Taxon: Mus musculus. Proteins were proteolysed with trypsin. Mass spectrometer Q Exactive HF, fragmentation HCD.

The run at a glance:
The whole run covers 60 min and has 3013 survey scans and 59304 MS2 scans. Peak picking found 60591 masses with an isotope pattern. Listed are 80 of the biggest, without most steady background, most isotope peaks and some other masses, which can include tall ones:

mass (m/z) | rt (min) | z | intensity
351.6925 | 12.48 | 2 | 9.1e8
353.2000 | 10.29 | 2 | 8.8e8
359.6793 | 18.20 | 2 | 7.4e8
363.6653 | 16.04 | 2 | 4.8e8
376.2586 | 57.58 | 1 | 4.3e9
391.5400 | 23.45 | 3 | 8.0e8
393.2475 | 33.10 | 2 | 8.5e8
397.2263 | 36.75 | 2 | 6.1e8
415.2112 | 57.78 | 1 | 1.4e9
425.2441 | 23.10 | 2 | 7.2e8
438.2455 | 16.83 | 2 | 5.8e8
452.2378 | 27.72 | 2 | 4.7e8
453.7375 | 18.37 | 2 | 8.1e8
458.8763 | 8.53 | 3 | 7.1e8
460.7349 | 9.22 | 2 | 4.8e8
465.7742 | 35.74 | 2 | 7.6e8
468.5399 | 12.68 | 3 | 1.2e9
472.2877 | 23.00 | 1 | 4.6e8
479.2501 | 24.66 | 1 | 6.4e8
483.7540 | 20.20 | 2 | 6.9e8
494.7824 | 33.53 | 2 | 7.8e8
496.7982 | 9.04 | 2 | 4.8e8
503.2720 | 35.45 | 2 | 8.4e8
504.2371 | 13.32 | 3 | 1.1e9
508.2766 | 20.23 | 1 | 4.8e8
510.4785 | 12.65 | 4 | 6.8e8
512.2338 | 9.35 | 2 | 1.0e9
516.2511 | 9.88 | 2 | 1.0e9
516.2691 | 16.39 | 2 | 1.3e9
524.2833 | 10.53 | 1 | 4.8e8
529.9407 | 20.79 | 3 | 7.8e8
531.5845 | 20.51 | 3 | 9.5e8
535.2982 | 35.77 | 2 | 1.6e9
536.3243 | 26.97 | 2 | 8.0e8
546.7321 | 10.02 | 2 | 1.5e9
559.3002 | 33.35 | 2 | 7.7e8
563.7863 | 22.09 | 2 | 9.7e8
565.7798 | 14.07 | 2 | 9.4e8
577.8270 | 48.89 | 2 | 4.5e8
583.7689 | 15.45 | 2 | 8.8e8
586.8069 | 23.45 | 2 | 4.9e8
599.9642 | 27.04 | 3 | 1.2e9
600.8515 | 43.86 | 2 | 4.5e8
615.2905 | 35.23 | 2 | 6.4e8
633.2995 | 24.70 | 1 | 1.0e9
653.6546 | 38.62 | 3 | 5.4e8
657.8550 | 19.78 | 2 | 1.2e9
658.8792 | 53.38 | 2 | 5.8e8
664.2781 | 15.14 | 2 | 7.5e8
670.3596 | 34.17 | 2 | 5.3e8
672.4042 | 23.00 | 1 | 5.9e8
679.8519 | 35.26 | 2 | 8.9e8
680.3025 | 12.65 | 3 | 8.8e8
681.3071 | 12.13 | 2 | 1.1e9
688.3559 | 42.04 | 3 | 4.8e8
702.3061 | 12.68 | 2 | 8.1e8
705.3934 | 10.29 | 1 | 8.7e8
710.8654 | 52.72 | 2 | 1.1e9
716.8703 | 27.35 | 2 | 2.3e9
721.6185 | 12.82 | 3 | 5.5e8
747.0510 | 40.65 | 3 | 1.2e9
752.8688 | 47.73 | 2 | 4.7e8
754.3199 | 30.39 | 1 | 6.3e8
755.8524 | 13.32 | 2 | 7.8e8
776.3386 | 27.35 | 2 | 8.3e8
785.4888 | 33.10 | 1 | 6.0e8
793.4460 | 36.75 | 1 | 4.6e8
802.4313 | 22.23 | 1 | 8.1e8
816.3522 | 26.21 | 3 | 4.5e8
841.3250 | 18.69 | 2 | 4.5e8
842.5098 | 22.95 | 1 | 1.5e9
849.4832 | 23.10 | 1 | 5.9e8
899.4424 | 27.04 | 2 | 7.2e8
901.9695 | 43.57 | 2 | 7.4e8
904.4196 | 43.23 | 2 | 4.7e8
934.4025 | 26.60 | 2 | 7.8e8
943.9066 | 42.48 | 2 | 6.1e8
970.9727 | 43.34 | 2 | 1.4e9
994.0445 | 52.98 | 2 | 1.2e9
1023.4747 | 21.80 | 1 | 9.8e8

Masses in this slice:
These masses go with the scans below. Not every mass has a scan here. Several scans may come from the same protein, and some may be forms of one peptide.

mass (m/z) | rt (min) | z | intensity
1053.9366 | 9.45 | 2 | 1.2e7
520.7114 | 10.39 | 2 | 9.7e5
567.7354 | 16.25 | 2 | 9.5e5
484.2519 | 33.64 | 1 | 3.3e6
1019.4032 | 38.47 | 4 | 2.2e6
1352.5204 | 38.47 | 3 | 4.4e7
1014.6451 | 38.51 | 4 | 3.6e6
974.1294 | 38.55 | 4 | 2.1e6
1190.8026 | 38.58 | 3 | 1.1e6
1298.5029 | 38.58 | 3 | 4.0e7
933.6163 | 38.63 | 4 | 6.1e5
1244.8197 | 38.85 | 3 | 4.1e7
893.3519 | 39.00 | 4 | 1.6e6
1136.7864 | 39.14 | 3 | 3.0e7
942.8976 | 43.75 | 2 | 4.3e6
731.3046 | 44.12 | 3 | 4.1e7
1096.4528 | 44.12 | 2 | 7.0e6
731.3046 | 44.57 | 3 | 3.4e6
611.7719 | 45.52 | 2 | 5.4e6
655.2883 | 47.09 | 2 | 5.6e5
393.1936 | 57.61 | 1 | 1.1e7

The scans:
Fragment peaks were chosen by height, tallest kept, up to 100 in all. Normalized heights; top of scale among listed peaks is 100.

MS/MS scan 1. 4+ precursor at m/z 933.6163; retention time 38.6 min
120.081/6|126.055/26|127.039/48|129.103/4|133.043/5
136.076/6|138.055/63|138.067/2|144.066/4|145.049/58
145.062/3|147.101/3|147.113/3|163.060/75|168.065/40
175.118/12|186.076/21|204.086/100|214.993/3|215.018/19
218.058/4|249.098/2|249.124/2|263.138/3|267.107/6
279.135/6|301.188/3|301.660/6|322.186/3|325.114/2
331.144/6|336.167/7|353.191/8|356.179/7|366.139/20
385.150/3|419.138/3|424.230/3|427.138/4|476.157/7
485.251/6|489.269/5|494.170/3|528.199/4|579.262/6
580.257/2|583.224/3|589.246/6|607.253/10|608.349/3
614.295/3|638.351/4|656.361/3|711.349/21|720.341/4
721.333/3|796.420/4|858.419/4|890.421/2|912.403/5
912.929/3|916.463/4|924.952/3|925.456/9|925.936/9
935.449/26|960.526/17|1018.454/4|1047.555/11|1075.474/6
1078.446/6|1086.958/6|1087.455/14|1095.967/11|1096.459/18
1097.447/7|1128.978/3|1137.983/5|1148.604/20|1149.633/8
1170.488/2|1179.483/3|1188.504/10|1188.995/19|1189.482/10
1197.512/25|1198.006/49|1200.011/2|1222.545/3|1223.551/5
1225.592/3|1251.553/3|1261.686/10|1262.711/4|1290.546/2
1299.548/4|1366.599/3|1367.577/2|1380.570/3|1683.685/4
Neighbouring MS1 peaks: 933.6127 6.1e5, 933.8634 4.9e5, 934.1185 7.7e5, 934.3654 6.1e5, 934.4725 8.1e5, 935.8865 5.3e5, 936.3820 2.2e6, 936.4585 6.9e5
Candidate peptides:
1. EHC(cam)GVQN(HexNAc2Hex7)GSFGC(cam)FPEYFR | 0.90
Fragment ions: 175.12 -> y1 +R, 322.19 -> y2 +F, 485.25 -> y3 +Y, 614.30 -> y4 +E, 711.35 -> y5 +P, 356.18 -> y5++, 858.42 -> y6 +F, 1018.45 -> y7 +C(cam), 1075.47 -> y8 +G, 1222.55 -> y9 +F, 1366.60 -> y11 +GS, 267.11 -> b2 +EH, 427.14 -> b3 +C(cam), 583.22 -> b5 +GV, 249.10 -> b2-H2O, 138.06 -> ox HexNAc fragment, 144.07 -> ox HexNAc fragment, 168.07 -> ox HexNAc-2H2O, 186.08 -> ox HexNAc-H2O, 204.09 -> ox HexNAc, 366.14 -> ox HexHexNAc, 528.20 -> ox Hex2HexNAc, 1095.97 -> Y0++, 1197.51 -> Y1++, 120.08 -> immonium F, 133.04 -> immonium C(cam), 136.08 -> immonium Y, 1198.01 -> Y1++ isotope

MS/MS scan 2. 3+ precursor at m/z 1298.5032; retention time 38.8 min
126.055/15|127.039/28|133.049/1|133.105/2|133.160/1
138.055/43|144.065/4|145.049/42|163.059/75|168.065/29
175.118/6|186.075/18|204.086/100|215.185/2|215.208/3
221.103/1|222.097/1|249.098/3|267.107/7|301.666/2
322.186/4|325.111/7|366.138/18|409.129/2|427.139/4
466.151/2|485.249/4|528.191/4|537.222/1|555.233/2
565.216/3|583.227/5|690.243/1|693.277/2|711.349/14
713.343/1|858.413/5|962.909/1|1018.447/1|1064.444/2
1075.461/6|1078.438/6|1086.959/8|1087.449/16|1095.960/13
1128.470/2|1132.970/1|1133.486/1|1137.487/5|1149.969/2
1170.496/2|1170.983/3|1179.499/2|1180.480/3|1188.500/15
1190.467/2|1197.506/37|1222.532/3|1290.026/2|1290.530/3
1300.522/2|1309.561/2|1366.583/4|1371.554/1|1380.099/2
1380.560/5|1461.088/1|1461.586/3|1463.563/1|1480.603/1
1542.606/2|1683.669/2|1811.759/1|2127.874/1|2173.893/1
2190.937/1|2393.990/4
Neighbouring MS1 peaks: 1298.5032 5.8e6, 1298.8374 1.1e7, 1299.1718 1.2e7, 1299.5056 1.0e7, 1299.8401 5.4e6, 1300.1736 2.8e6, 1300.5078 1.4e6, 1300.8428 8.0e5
Candidate peptides:
1. EHC(cam)GVQN(HexNAc2Hex8)GSFGC(cam)FPEYFR | 0.90
Fragment ions: 175.12 -> y1 +R, 322.19 -> y2 +F, 485.25 -> y3 +Y, 711.35 -> y5 +PE, 858.41 -> y6 +F, 1018.45 -> y7 +C(cam), 1075.46 -> y8 +G, 1222.53 -> y9 +F, 1309.56 -> y10 +S, 1366.58 -> y11 +G, 962.91 -> y16++, 267.11 -> b2 +EH, 427.14 -> b3 +C(cam), 583.23 -> b5 +GV, 249.10 -> b2-H2O, 409.13 -> b3-H2O, 466.15 -> b4-H2O, 565.22 -> b5-H2O, 693.28 -> b6-H2O, 555.23 -> a5, 138.06 -> ox HexNAc fragment, 144.07 -> ox HexNAc fragment, 168.07 -> ox HexNAc-2H2O, 186.08 -> ox HexNAc-H2O, 204.09 -> ox HexNAc, 366.14 -> ox HexHexNAc, 528.19 -> ox Hex2HexNAc, 1095.96 -> Y0++, 1197.51 -> Y1++, 1461.09 -> Y4++, 2393.99 -> Y1, 1461.59 -> Y4++ isotope

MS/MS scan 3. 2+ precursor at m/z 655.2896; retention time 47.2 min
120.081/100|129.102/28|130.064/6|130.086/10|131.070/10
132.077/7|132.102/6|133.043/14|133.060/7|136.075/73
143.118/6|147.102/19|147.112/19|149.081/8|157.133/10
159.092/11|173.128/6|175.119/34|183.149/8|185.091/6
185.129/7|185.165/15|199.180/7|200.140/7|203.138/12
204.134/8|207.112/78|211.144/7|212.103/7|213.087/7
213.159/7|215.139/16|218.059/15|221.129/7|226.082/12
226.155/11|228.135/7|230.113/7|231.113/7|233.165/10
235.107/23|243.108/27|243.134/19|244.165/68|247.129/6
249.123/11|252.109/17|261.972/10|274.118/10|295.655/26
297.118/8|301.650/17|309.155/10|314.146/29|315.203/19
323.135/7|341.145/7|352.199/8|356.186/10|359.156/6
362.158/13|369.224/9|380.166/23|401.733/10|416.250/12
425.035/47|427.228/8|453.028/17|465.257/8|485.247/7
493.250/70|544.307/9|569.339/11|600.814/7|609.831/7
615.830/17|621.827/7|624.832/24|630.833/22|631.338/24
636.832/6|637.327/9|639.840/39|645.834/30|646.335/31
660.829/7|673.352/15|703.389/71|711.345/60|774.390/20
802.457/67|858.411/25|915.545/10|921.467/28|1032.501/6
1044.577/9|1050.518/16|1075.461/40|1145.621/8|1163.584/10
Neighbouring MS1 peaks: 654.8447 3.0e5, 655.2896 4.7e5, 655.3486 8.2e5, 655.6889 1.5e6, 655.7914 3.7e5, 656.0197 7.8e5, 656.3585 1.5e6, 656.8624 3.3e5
Candidate peptides:
1. SFGC(cam)FPEYFR | 0.70
Fragment ions: 175.12 -> y1 +R, 485.25 -> y3 +YF, 711.35 -> y5 +PE, 858.41 -> y6 +F, 1075.46 -> y8 +GC(cam), 235.11 -> b2 +SF, 274.12 -> b3-H2O, 207.11 -> a2, 120.08 -> immonium F, 133.04 -> immonium C(cam), 136.08 -> immonium Y

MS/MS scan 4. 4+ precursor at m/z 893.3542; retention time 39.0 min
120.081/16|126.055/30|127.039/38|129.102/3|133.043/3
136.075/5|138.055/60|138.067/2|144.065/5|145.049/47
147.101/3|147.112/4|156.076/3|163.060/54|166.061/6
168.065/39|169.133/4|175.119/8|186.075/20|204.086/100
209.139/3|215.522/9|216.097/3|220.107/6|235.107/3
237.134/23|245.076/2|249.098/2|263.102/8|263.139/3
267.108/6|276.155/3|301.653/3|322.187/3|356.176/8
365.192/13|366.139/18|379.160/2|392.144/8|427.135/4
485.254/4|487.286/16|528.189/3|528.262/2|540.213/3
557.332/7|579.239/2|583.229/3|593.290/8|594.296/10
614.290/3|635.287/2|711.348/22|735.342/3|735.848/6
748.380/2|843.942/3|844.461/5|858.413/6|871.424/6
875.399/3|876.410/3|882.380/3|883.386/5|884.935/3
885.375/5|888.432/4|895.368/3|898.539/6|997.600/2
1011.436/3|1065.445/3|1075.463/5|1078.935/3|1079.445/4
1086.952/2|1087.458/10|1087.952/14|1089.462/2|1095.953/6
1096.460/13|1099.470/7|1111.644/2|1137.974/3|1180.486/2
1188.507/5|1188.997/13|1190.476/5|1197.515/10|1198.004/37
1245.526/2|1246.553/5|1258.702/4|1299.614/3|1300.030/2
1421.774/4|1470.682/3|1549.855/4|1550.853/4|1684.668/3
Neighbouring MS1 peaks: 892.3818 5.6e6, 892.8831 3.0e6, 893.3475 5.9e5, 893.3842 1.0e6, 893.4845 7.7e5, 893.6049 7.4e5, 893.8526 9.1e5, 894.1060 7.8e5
Candidate peptides: unidentified

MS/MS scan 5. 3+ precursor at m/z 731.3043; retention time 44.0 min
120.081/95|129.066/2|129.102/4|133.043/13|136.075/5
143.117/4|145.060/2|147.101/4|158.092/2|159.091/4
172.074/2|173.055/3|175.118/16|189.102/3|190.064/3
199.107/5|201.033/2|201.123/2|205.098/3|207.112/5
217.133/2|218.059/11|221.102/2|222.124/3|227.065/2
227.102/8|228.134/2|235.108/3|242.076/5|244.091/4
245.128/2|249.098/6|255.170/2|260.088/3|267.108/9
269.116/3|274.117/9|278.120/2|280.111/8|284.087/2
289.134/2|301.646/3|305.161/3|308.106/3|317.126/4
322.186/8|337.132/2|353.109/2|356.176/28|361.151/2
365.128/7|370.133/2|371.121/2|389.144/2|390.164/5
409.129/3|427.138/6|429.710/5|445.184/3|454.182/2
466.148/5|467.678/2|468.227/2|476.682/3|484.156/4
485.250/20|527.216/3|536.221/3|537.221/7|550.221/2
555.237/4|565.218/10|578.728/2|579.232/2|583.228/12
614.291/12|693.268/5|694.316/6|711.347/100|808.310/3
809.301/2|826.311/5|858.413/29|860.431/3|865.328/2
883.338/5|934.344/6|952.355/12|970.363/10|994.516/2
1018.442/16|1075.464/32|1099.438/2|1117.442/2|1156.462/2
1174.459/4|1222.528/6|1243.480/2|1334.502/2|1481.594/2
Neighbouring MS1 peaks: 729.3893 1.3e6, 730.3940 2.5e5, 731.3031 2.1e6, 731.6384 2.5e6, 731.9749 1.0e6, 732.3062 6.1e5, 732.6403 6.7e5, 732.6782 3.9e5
Candidate peptides:
1. EHC(cam)GVQN(deam)GSFGC(cam)FPEYFR | 0.99
Fragment ions: 175.12 -> y1 +R, 322.19 -> y2 +F, 485.25 -> y3 +Y, 614.29 -> y4 +E, 711.35 -> y5 +P, 356.18 -> y5++, 858.41 -> y6 +F, 429.71 -> y6++, 1018.44 -> y7 +C(cam), 1075.46 -> y8 +G, 1222.53 -> y9 +F, 267.11 -> b2 +EH, 427.14 -> b3 +C(cam), 484.16 -> b4 +G, 583.23 -> b5 +V, 826.31 -> b7 +QN(deam), 883.34 -> b8 +G, 970.36 -> b9 +S, 1117.44 -> b10 +F, 1174.46 -> b11 +G, 158.09 -> y1-NH3, 305.16 -> y2-NH3, 468.23 -> y3-NH3, 694.32 -> y5-NH3, 249.10 -> b2-H2O, 409.13 -> b3-H2O, 466.15 -> b4-H2O, 565.22 -> b5-H2O, 693.27 -> b6-H2O, 808.31 -> b7-H2O, 865.33 -> b8-H2O, 952.36 -> b9-H2O, 476.68 -> b9-H2O++, 550.22 -> b10-H2O++, 578.73 -> b11-H2O++, 555.24 -> a5, 145.06 -> int GS, 173.06 -> int N(deam)G, 190.06 -> int C(cam)G-CO, 199.11 -> int PE-CO, 205.10 -> int FG, 207.11 -> int SF-CO, 217.13 -> int FP-CO, 218.06 -> int C(cam)G, 227.10 -> int PE, 228.13 -> int VQ, 235.11 -> int SF, 242.08 -> int N(deam)GS-H2O, 244.09 -> int QN(deam), 245.13 -> int FP, 260.09 -> int N(deam)GS, 280.11 -> int C(cam)F-CO, 308.11 -> int C(cam)F, 317.13 -> int C(cam)GV, 365.13 -> int FGC(cam), 390.16 -> int PEY, 445.18 -> int C(cam)GVQ, 454.18 -> int HC(cam)GV, 120.08 -> immonium F, 133.04 -> immonium C(cam), 136.08 -> immonium Y, 579.23 -> b11-H2O++ isotope

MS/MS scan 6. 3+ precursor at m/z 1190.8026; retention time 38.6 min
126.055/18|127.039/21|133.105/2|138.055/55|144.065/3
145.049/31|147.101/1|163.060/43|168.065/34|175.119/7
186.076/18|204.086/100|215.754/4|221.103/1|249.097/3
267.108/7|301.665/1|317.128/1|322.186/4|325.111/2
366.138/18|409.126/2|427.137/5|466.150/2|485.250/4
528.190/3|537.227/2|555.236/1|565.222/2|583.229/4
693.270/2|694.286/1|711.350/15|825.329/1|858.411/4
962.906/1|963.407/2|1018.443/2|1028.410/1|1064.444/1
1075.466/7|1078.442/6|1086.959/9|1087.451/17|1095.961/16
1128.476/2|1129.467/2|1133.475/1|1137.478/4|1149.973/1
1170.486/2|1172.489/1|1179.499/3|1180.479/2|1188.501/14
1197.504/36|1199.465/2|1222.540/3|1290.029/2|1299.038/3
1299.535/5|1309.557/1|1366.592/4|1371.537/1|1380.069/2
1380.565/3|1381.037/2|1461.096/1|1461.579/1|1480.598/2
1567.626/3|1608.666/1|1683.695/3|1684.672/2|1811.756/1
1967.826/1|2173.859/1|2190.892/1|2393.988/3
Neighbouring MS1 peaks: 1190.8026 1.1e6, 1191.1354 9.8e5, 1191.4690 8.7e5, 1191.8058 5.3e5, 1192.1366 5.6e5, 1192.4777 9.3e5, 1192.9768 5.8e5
Candidate peptides:
1. EHC(cam)GVQN(HexNAc2Hex6)GSFGC(cam)FPEYFR as its M+1 isotope | 0.90
Fragment ions: 175.12 -> y1 +R, 322.19 -> y2 +F, 485.25 -> y3 +Y, 711.35 -> y5 +PE, 858.41 -> y6 +F, 1018.44 -> y7 +C(cam), 1075.47 -> y8 +G, 1222.54 -> y9 +F, 1309.56 -> y10 +S, 1366.59 -> y11 +G, 962.91 -> y16++, 267.11 -> b2 +EH, 427.14 -> b3 +C(cam), 583.23 -> b5 +GV, 825.33 -> b7 +QN, 249.10 -> b2-H2O, 409.13 -> b3-H2O, 466.15 -> b4-H2O, 565.22 -> b5-H2O, 693.27 -> b6-H2O, 555.24 -> a5, 138.06 -> ox HexNAc fragment, 144.07 -> ox HexNAc fragment, 168.07 -> ox HexNAc-2H2O, 186.08 -> ox HexNAc-H2O, 204.09 -> ox HexNAc, 366.14 -> ox HexHexNAc, 528.19 -> ox Hex2HexNAc, 1028.41 -> Y5+++, 1095.96 -> Y0++, 1197.50 -> Y1++, 1299.04 -> Y2++, 1380.07 -> Y3++, 1461.10 -> Y4++, 2190.89 -> Y0, 2393.99 -> Y1, 317.13 -> int C(cam)GV, 963.41 -> y16++ isotope, 1299.54 -> Y2++ isotope, 1380.57 -> Y3++ isotope

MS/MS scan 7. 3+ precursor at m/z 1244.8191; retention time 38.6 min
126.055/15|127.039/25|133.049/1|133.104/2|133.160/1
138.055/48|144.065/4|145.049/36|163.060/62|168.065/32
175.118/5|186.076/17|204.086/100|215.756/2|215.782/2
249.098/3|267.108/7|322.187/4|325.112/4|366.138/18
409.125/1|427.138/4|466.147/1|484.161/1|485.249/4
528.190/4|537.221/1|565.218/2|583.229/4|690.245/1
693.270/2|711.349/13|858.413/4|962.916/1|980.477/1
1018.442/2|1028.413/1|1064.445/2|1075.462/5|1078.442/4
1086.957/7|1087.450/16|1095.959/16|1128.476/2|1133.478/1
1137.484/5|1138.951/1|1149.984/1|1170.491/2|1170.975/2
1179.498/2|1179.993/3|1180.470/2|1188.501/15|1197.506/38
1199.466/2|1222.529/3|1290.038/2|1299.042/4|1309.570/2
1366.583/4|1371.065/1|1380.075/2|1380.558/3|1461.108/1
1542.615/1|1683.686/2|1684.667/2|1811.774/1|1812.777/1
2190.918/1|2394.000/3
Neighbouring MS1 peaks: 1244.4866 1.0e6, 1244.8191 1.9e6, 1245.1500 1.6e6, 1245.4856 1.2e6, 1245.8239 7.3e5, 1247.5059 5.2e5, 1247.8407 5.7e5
Candidate peptides:
1. EHC(cam)GVQN(HexNAc2Hex7)GSFGC(cam)FPEYFR as its M+1 isotope | 0.90
Fragment ions: 175.12 -> y1 +R, 322.19 -> y2 +F, 485.25 -> y3 +Y, 711.35 -> y5 +PE, 858.41 -> y6 +F, 1018.44 -> y7 +C(cam), 1075.46 -> y8 +G, 1222.53 -> y9 +F, 1309.57 -> y10 +S, 1366.58 -> y11 +G, 267.11 -> b2 +EH, 427.14 -> b3 +C(cam), 484.16 -> b4 +G, 583.23 -> b5 +V, 249.10 -> b2-H2O, 409.13 -> b3-H2O, 466.15 -> b4-H2O, 565.22 -> b5-H2O, 693.27 -> b6-H2O, 138.06 -> ox HexNAc fragment, 144.07 -> ox HexNAc fragment, 168.07 -> ox HexNAc-2H2O, 186.08 -> ox HexNAc-H2O, 204.09 -> ox HexNAc, 366.14 -> ox HexHexNAc, 528.19 -> ox Hex2HexNAc, 1028.41 -> Y5+++, 1095.96 -> Y0++, 1197.51 -> Y1++, 1299.04 -> Y2++, 2190.92 -> Y0, 2394.00 -> Y1

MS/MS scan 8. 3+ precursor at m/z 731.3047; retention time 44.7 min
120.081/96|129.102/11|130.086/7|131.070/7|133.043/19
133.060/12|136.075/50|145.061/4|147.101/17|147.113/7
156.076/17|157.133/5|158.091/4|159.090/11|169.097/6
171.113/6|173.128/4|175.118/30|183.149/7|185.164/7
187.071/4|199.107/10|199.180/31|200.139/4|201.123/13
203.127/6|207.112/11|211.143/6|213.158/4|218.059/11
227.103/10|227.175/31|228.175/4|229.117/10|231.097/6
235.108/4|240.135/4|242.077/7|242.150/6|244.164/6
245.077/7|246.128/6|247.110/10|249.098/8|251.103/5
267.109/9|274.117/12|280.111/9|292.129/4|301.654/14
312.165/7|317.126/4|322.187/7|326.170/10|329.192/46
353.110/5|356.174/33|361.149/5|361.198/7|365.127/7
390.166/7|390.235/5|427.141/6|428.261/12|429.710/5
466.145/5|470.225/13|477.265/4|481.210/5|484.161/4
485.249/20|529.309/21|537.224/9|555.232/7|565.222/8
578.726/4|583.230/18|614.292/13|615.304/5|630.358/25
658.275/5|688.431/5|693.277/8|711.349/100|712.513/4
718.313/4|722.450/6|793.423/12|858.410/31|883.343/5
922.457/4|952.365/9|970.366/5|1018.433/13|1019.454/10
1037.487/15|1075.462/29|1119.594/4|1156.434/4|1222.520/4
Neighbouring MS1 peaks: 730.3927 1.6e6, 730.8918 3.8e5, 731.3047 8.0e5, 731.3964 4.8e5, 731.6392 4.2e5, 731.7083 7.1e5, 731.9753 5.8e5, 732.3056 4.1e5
The same precursor as scan 5. Shared peaks include that scan's y4, y5, y5++, y6, y6++, y7, y8 and y9.
Candidate peptides:
1. EHC(cam)GVQN(deam)GSFGC(cam)FPEYFR | 0.99
Fragment ions: 175.12 -> y1 +R, 322.19 -> y2 +F, 485.25 -> y3 +Y, 614.29 -> y4 +E, 711.35 -> y5 +P, 356.17 -> y5++, 858.41 -> y6 +F, 429.71 -> y6++, 1018.43 -> y7 +C(cam), 1075.46 -> y8 +G, 1222.52 -> y9 +F, 267.11 -> b2 +EH, 427.14 -> b3 +C(cam), 484.16 -> b4 +G, 583.23 -> b5 +V, 883.34 -> b8 +QN(deam)G, 970.37 -> b9 +S, 158.09 -> y1-NH3, 249.10 -> b2-H2O, 466.15 -> b4-H2O, 565.22 -> b5-H2O, 693.28 -> b6-H2O, 952.37 -> b9-H2O, 1156.43 -> b11-H2O, 578.73 -> b11-H2O++, 555.23 -> a5, 145.06 -> int GS, 199.11 -> int PE-CO, 207.11 -> int SF-CO, 218.06 -> int C(cam)G, 227.10 -> int PE, 235.11 -> int SF, 274.12 -> int GSF-H2O, 292.13 -> int GSF, 317.13 -> int C(cam)GV, 365.13 -> int FGC(cam), 390.17 -> int PEY, 120.08 -> immonium F, 133.04 -> immonium C(cam), 136.08 -> immonium Y

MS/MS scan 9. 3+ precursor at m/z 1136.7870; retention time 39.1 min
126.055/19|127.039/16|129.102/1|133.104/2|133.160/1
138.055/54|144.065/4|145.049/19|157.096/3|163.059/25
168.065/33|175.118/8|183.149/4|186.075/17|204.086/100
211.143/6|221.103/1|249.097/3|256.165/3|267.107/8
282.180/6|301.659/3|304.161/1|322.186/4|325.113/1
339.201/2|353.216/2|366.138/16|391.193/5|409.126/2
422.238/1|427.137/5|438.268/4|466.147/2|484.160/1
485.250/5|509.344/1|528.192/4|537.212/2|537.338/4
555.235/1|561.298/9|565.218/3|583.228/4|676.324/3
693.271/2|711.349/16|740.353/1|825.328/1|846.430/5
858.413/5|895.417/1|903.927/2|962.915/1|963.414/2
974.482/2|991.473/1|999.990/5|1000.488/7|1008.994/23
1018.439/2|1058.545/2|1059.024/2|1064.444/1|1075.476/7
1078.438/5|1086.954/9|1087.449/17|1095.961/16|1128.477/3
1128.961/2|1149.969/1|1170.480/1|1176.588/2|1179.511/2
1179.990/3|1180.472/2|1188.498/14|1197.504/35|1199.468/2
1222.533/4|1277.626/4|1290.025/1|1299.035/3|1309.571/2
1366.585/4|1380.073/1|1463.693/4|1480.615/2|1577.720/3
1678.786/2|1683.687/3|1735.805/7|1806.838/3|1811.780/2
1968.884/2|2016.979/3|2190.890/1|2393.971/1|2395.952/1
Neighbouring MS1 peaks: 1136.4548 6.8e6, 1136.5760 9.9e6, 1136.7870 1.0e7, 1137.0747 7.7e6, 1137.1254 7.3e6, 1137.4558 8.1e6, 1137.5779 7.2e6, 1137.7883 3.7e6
Candidate peptides:
1. EHC(cam)GVQN(HexNAc2Hex5)GSFGC(cam)FPEYFR as its M+1 isotope | 0.90
Fragment ions: 175.12 -> y1 +R, 322.19 -> y2 +F, 485.25 -> y3 +Y, 711.35 -> y5 +PE, 858.41 -> y6 +F, 1018.44 -> y7 +C(cam), 1222.53 -> y9 +FG, 1309.57 -> y10 +S, 1366.59 -> y11 +G, 1480.62 -> y12 +N, 962.92 -> y16++, 267.11 -> b2 +EH, 427.14 -> b3 +C(cam), 484.16 -> b4 +G, 583.23 -> b5 +V, 825.33 -> b7 +QN, 249.10 -> b2-H2O, 409.13 -> b3-H2O, 466.15 -> b4-H2O, 565.22 -> b5-H2O, 693.27 -> b6-H2O, 555.24 -> a5, 138.06 -> ox HexNAc fragment, 144.07 -> ox HexNAc fragment, 168.07 -> ox HexNAc-2H2O, 186.08 -> ox HexNAc-H2O, 204.09 -> ox HexNAc, 366.14 -> ox HexHexNAc, 528.19 -> ox Hex2HexNAc, 1095.96 -> Y0++, 1197.50 -> Y1++, 1299.04 -> Y2++, 1380.07 -> Y3++, 2190.89 -> Y0, 2393.97 -> Y1, 129.10 -> int GV-CO, 157.10 -> int GV, 963.41 -> y16++ isotope

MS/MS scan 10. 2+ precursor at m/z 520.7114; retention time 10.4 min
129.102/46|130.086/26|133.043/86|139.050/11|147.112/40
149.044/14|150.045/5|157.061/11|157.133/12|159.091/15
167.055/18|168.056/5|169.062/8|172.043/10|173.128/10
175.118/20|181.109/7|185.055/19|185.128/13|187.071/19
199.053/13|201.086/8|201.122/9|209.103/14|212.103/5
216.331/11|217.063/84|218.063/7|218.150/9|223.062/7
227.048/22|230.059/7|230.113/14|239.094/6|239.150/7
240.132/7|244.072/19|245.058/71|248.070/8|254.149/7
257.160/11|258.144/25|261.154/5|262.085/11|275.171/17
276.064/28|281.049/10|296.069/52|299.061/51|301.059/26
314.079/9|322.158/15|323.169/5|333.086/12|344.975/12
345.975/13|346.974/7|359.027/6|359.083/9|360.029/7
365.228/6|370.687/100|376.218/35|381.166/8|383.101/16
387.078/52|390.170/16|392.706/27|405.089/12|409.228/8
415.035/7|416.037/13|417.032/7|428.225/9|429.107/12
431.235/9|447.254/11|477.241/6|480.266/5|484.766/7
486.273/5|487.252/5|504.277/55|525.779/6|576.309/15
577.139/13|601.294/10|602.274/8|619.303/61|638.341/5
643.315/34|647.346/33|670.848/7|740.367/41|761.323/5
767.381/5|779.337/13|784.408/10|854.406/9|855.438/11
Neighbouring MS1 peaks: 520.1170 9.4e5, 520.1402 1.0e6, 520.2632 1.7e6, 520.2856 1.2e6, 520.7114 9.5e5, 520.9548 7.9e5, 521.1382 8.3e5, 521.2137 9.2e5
Candidate peptides:
1. C(cam)TC(cam)DGATQK | 0.99
Fragment ions: 147.11 -> y1 +K, 275.17 -> y2 +Q, 376.22 -> y3 +T, 447.25 -> y4 +A, 504.28 -> y5 +G, 619.30 -> y6 +D, 779.34 -> y7 +C(cam), 390.17 -> y7++, 262.09 -> b2 +C(cam)T, 129.10 -> y1-H2O, 130.09 -> y1-NH3, 257.16 -> y2-H2O, 258.14 -> y2-NH3, 487.25 -> y5-NH3, 601.29 -> y6-H2O, 602.27 -> y6-NH3, 761.32 -> y7-H2O, 381.17 -> y7-H2O++, 244.07 -> b2-H2O, 133.04 -> a1, 212.10 -> int GAT-H2O, 230.11 -> int GAT, 333.09 -> int C(cam)DG

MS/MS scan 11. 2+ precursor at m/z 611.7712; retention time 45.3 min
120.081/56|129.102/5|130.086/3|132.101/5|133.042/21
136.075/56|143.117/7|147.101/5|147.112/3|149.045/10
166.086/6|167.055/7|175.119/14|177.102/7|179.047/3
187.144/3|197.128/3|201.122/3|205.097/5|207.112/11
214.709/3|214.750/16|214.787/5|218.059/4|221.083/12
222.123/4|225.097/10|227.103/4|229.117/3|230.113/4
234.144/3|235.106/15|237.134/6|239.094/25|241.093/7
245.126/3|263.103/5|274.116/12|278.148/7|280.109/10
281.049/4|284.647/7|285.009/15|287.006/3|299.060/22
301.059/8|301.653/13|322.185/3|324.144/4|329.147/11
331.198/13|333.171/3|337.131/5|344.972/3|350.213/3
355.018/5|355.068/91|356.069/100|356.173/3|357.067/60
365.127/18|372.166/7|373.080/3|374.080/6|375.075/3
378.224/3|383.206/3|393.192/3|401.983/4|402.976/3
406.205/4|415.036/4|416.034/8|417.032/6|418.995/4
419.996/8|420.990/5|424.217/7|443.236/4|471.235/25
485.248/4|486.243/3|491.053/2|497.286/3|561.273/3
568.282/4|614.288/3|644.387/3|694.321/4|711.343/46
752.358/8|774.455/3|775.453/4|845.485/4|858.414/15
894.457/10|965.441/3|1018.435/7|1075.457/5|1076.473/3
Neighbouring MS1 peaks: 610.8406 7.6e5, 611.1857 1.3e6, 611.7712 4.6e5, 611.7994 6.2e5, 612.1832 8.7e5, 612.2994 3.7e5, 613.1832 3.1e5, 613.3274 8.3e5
Relative to scan 5, the neutral mass is about 969.36 Da lighter. Recurring here: scan 5's y2, y3, y4, y5, y5++, y6, y7 and y8. Shifted by that mass: that scan's b11 to 205.10 (b2 here).
Candidate peptides:
1. FGC(cam)FPEYFR | 0.99
Fragment ions: 175.12 -> y1 +R, 322.19 -> y2 +F, 485.25 -> y3 +Y, 614.29 -> y4 +E, 711.34 -> y5 +P, 356.17 -> y5++, 858.41 -> y6 +F, 1018.44 -> y7 +C(cam), 1075.46 -> y8 +G, 205.10 -> b2 +FG, 365.13 -> b3 +C(cam), 694.32 -> y5-NH3, 177.10 -> a2, 337.13 -> a3, 120.08 -> immonium F, 133.04 -> immonium C(cam), 136.08 -> immonium Y

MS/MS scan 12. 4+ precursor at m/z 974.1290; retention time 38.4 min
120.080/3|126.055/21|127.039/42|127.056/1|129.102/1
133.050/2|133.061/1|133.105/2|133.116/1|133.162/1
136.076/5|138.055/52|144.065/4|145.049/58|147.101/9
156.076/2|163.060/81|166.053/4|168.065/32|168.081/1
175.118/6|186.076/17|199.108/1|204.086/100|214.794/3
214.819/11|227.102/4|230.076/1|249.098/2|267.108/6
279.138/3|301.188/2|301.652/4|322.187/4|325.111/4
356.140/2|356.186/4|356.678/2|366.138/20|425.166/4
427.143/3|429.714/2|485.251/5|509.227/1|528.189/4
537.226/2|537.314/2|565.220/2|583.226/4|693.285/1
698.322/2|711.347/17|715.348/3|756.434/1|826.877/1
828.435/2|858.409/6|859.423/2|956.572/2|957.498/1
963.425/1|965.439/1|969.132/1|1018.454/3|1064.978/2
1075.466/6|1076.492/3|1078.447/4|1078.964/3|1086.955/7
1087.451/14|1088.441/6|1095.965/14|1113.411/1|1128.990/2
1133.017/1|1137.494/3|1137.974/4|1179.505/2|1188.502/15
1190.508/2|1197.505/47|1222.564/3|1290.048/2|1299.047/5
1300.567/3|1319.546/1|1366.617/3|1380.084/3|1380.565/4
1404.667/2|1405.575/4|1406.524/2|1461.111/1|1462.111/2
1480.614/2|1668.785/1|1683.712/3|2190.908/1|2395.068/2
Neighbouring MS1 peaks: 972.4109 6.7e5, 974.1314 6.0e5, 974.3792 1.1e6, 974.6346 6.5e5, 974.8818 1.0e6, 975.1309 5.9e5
Candidate peptides:
1. EHC(cam)GVQN(HexNAc2Hex8)GSFGC(cam)FPEYFR | 0.90
Fragment ions: 175.12 -> y1 +R, 322.19 -> y2 +F, 485.25 -> y3 +Y, 711.35 -> y5 +PE, 858.41 -> y6 +F, 429.71 -> y6++, 1018.45 -> y7 +C(cam), 1075.47 -> y8 +G, 1480.61 -> y12, 267.11 -> b2 +EH, 427.14 -> b3 +C(cam), 583.23 -> b5 +GV, 249.10 -> b2-H2O, 565.22 -> b5-H2O, 693.29 -> b6-H2O, 138.06 -> ox HexNAc fragment, 144.07 -> ox HexNAc fragment, 168.07 -> ox HexNAc-2H2O, 186.08 -> ox HexNAc-H2O, 204.09 -> ox HexNAc, 366.14 -> ox HexHexNAc, 528.19 -> ox Hex2HexNAc, 1095.97 -> Y0++, 1197.51 -> Y1++, 1299.05 -> Y2++, 1380.08 -> Y3++, 1461.11 -> Y4++, 2190.91 -> Y0, 199.11 -> int PE-CO, 227.10 -> int PE, 120.08 -> immonium F, 136.08 -> immonium Y

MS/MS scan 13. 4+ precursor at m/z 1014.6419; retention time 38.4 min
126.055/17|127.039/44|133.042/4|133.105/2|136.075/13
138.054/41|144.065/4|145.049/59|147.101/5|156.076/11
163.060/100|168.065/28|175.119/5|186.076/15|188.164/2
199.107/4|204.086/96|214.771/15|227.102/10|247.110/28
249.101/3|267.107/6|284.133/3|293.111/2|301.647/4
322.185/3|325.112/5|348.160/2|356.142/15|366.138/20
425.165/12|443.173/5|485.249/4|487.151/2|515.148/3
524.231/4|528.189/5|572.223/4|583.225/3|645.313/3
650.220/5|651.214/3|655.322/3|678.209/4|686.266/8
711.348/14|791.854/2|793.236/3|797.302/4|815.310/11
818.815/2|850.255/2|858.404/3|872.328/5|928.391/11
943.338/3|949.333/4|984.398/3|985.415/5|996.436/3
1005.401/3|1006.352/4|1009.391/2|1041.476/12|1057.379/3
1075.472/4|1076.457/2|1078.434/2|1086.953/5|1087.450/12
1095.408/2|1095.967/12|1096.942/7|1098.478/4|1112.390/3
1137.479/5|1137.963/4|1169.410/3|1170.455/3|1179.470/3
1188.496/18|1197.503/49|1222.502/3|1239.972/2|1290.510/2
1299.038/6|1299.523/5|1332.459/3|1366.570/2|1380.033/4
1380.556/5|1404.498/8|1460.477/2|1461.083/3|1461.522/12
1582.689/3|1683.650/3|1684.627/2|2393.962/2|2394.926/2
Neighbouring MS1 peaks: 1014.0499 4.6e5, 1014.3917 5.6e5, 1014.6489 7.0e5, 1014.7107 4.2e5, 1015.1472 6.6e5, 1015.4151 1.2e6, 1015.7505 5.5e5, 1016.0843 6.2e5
Candidate peptides:
1. EHC(cam)GVQN(HexNAc2Hex9)GSFGC(cam)FPEYFR | 0.90
Fragment ions: 175.12 -> y1 +R, 322.19 -> y2 +F, 485.25 -> y3 +Y, 711.35 -> y5 +PE, 858.40 -> y6 +F, 1075.47 -> y8 +GC(cam), 1366.57 -> y11 +GSF, 267.11 -> b2 +EH, 583.23 -> b5 +C(cam)GV, 356.14 -> b6++ +Q, 249.10 -> b2-H2O, 138.05 -> ox HexNAc fragment, 144.07 -> ox HexNAc fragment, 168.07 -> ox HexNAc-2H2O, 186.08 -> ox HexNAc-H2O, 204.09 -> ox HexNAc, 366.14 -> ox HexHexNAc, 528.19 -> ox Hex2HexNAc, 1095.97 -> Y0++, 1197.50 -> Y1++, 1299.04 -> Y2++, 1461.08 -> Y4++, 2393.96 -> Y1, 133.04 -> immonium C(cam), 136.08 -> immonium Y

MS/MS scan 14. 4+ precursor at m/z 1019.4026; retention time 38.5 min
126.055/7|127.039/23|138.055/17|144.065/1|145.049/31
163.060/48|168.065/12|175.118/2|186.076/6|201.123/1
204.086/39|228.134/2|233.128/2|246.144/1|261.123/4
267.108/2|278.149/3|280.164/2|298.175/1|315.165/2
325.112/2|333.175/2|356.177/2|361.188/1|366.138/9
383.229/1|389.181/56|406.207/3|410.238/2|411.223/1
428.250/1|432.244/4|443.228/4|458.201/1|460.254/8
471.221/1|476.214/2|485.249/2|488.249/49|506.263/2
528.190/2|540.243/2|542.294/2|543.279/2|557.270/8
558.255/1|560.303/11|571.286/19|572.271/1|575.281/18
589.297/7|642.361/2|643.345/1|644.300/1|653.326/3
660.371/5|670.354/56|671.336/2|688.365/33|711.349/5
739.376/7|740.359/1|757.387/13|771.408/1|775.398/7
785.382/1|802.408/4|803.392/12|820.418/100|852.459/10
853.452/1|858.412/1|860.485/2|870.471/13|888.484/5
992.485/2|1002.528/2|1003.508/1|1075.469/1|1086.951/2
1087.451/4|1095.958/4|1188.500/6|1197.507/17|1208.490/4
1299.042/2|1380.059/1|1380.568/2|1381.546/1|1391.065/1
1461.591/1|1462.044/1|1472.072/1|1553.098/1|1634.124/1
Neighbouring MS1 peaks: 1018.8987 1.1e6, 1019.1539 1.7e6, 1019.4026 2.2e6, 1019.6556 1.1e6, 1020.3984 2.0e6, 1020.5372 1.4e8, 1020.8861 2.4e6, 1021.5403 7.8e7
Candidate peptides:
1. EHC(cam)GVQNGSFGC(cam)FPEYFR with an N-glycan of about 1882 Da, composition not settled, taking the precursor as the M+2 isotope peak | 0.90
Fragment ions: 175.12 -> y1 +R, 485.25 -> y3 +YF, 711.35 -> y5 +PE, 356.18 -> y5++, 858.41 -> y6 +F, 1075.47 -> y8 +GC(cam), 267.11 -> b2 +EH, 138.06 -> ox HexNAc fragment, 144.07 -> ox HexNAc fragment, 168.07 -> ox HexNAc-2H2O, 186.08 -> ox HexNAc-H2O, 204.09 -> ox HexNAc, 366.14 -> ox HexHexNAc, 528.19 -> ox Hex2HexNAc, 1095.96 -> Y0++, 1197.51 -> Y1++, 1299.04 -> Y2++, 1380.06 -> Y3++, 1380.57 -> Y3++ isotope

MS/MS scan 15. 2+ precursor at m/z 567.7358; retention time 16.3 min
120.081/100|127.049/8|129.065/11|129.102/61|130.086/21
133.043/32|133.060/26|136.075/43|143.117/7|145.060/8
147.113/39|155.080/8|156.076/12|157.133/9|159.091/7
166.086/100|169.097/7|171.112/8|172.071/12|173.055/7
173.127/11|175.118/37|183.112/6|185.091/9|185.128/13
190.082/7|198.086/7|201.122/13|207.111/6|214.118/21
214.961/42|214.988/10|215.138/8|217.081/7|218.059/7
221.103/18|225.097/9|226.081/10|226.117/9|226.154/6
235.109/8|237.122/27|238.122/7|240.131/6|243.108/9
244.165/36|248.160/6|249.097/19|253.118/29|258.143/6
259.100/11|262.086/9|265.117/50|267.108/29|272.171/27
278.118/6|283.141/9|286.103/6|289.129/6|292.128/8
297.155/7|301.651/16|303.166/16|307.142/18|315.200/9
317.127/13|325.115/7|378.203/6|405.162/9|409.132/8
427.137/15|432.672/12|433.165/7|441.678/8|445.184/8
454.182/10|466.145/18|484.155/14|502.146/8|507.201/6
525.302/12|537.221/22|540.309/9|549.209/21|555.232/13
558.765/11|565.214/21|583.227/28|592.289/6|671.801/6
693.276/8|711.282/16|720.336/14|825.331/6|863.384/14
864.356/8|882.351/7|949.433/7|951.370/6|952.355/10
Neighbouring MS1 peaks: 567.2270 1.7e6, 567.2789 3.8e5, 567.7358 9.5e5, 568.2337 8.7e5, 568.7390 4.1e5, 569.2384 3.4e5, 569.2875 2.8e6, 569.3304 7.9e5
Relative to scan 5, the neutral mass is about 1057.43 Da lighter. Shared peaks include scan 5's b2, b3, b4 and b5.
Candidate peptides:
1. EHC(cam)GVQNGSF | 0.99
Fragment ions: 166.09 -> y1 +F, 253.12 -> y2 +S, 267.11 -> b2 +EH, 427.14 -> b3 +C(cam), 484.16 -> b4 +G, 583.23 -> b5 +V, 711.28 -> b6 +Q, 825.33 -> b7 +N, 882.35 -> b8 +G, 441.68 -> b8++, 235.11 -> y2-H2O, 292.13 -> y3-H2O, 249.10 -> b2-H2O, 409.13 -> b3-H2O, 466.15 -> b4-H2O, 565.21 -> b5-H2O, 693.28 -> b6-H2O, 432.67 -> b8-H2O++, 433.17 -> b8-NH3++, 951.37 -> b9-H2O, 952.36 -> b9-NH3, 555.23 -> a5, 317.13 -> int C(cam)GV, 445.18 -> int C(cam)GVQ, 454.18 -> int HC(cam)GV, 120.08 -> immonium F, 133.04 -> immonium C(cam)

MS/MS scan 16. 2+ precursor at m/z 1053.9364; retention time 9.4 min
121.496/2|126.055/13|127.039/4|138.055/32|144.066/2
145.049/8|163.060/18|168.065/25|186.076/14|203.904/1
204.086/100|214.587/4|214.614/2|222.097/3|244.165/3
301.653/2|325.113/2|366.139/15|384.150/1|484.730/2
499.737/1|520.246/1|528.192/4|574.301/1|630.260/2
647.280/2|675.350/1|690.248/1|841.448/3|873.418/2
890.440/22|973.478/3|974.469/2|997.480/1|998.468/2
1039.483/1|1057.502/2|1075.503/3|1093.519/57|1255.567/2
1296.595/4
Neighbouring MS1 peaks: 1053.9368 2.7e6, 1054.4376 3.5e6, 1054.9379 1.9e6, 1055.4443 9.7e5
Candidate peptides:
1. N(HexNAc2Hex5)TTGC(cam)LPK | 0.90
Fragment ions: 244.17 -> y2 +PK, 574.30 -> y5 +GC(cam)L, 675.35 -> y6 +T, 647.28 -> b6, 630.26 -> b6-NH3, 138.06 -> ox HexNAc fragment, 144.07 -> ox HexNAc fragment, 168.07 -> ox HexNAc-2H2O, 186.08 -> ox HexNAc-H2O, 204.09 -> ox HexNAc, 366.14 -> ox HexHexNAc, 528.19 -> ox Hex2HexNAc, 890.44 -> Y0, 1093.52 -> Y1, 1296.60 -> Y2

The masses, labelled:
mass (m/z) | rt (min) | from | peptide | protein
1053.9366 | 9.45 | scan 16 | N(HexNAc2Hex5)TTGC(cam)LPK | Fcgbpl1
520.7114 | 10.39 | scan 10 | C(cam)TC(cam)DGATQK | Fcgbpl1
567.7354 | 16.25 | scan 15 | EHC(cam)GVQNGSF | Fcgbpl1
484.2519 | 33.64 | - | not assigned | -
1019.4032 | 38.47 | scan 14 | EHC(cam)GVQNGSFGC(cam)FPEYFR plus an N-glycan near 1882 Da; its composition is open, taking the precursor as the M+2 isotope peak | Fcgbpl1
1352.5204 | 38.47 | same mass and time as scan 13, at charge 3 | EHC(cam)GVQN(HexNAc2Hex9)GSFGC(cam)FPEYFR | Fcgbpl1
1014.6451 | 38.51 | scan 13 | EHC(cam)GVQN(HexNAc2Hex9)GSFGC(cam)FPEYFR | Fcgbpl1
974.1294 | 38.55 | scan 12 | EHC(cam)GVQN(HexNAc2Hex8)GSFGC(cam)FPEYFR | Fcgbpl1
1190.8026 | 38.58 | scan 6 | EHC(cam)GVQN(HexNAc2Hex6)GSFGC(cam)FPEYFR as its M+1 isotope | Fcgbpl1
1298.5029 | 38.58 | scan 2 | EHC(cam)GVQN(HexNAc2Hex8)GSFGC(cam)FPEYFR | Fcgbpl1
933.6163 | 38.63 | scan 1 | EHC(cam)GVQN(HexNAc2Hex7)GSFGC(cam)FPEYFR | Fcgbpl1
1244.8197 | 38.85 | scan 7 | EHC(cam)GVQN(HexNAc2Hex7)GSFGC(cam)FPEYFR as its M+1 isotope | Fcgbpl1
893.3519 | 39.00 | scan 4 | not assigned | -
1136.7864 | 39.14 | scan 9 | EHC(cam)GVQN(HexNAc2Hex5)GSFGC(cam)FPEYFR as its M+1 isotope | Fcgbpl1
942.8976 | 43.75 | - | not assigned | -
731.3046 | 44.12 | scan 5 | EHC(cam)GVQN(deam)GSFGC(cam)FPEYFR | Fcgbpl1
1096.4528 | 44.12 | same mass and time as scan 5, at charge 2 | EHC(cam)GVQN(deam)GSFGC(cam)FPEYFR | Fcgbpl1
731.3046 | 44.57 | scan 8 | EHC(cam)GVQN(deam)GSFGC(cam)FPEYFR | Fcgbpl1
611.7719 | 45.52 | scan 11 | FGC(cam)FPEYFR | Fcgbpl1
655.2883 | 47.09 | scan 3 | SFGC(cam)FPEYFR (uncertain) | Fcgbpl1, if the peptide is right
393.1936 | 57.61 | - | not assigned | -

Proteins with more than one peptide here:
- Scans 1, 2, 5, 6, 7, 8, 9, 10, 11, 12, 13, 14, 15 and 16: 5 peptides of Mucin-2 (Fcgbpl1, E9PVG8). These scans cover residues 408-416 and 421-446 of its 2581 residues. Scan 3 may belong here too.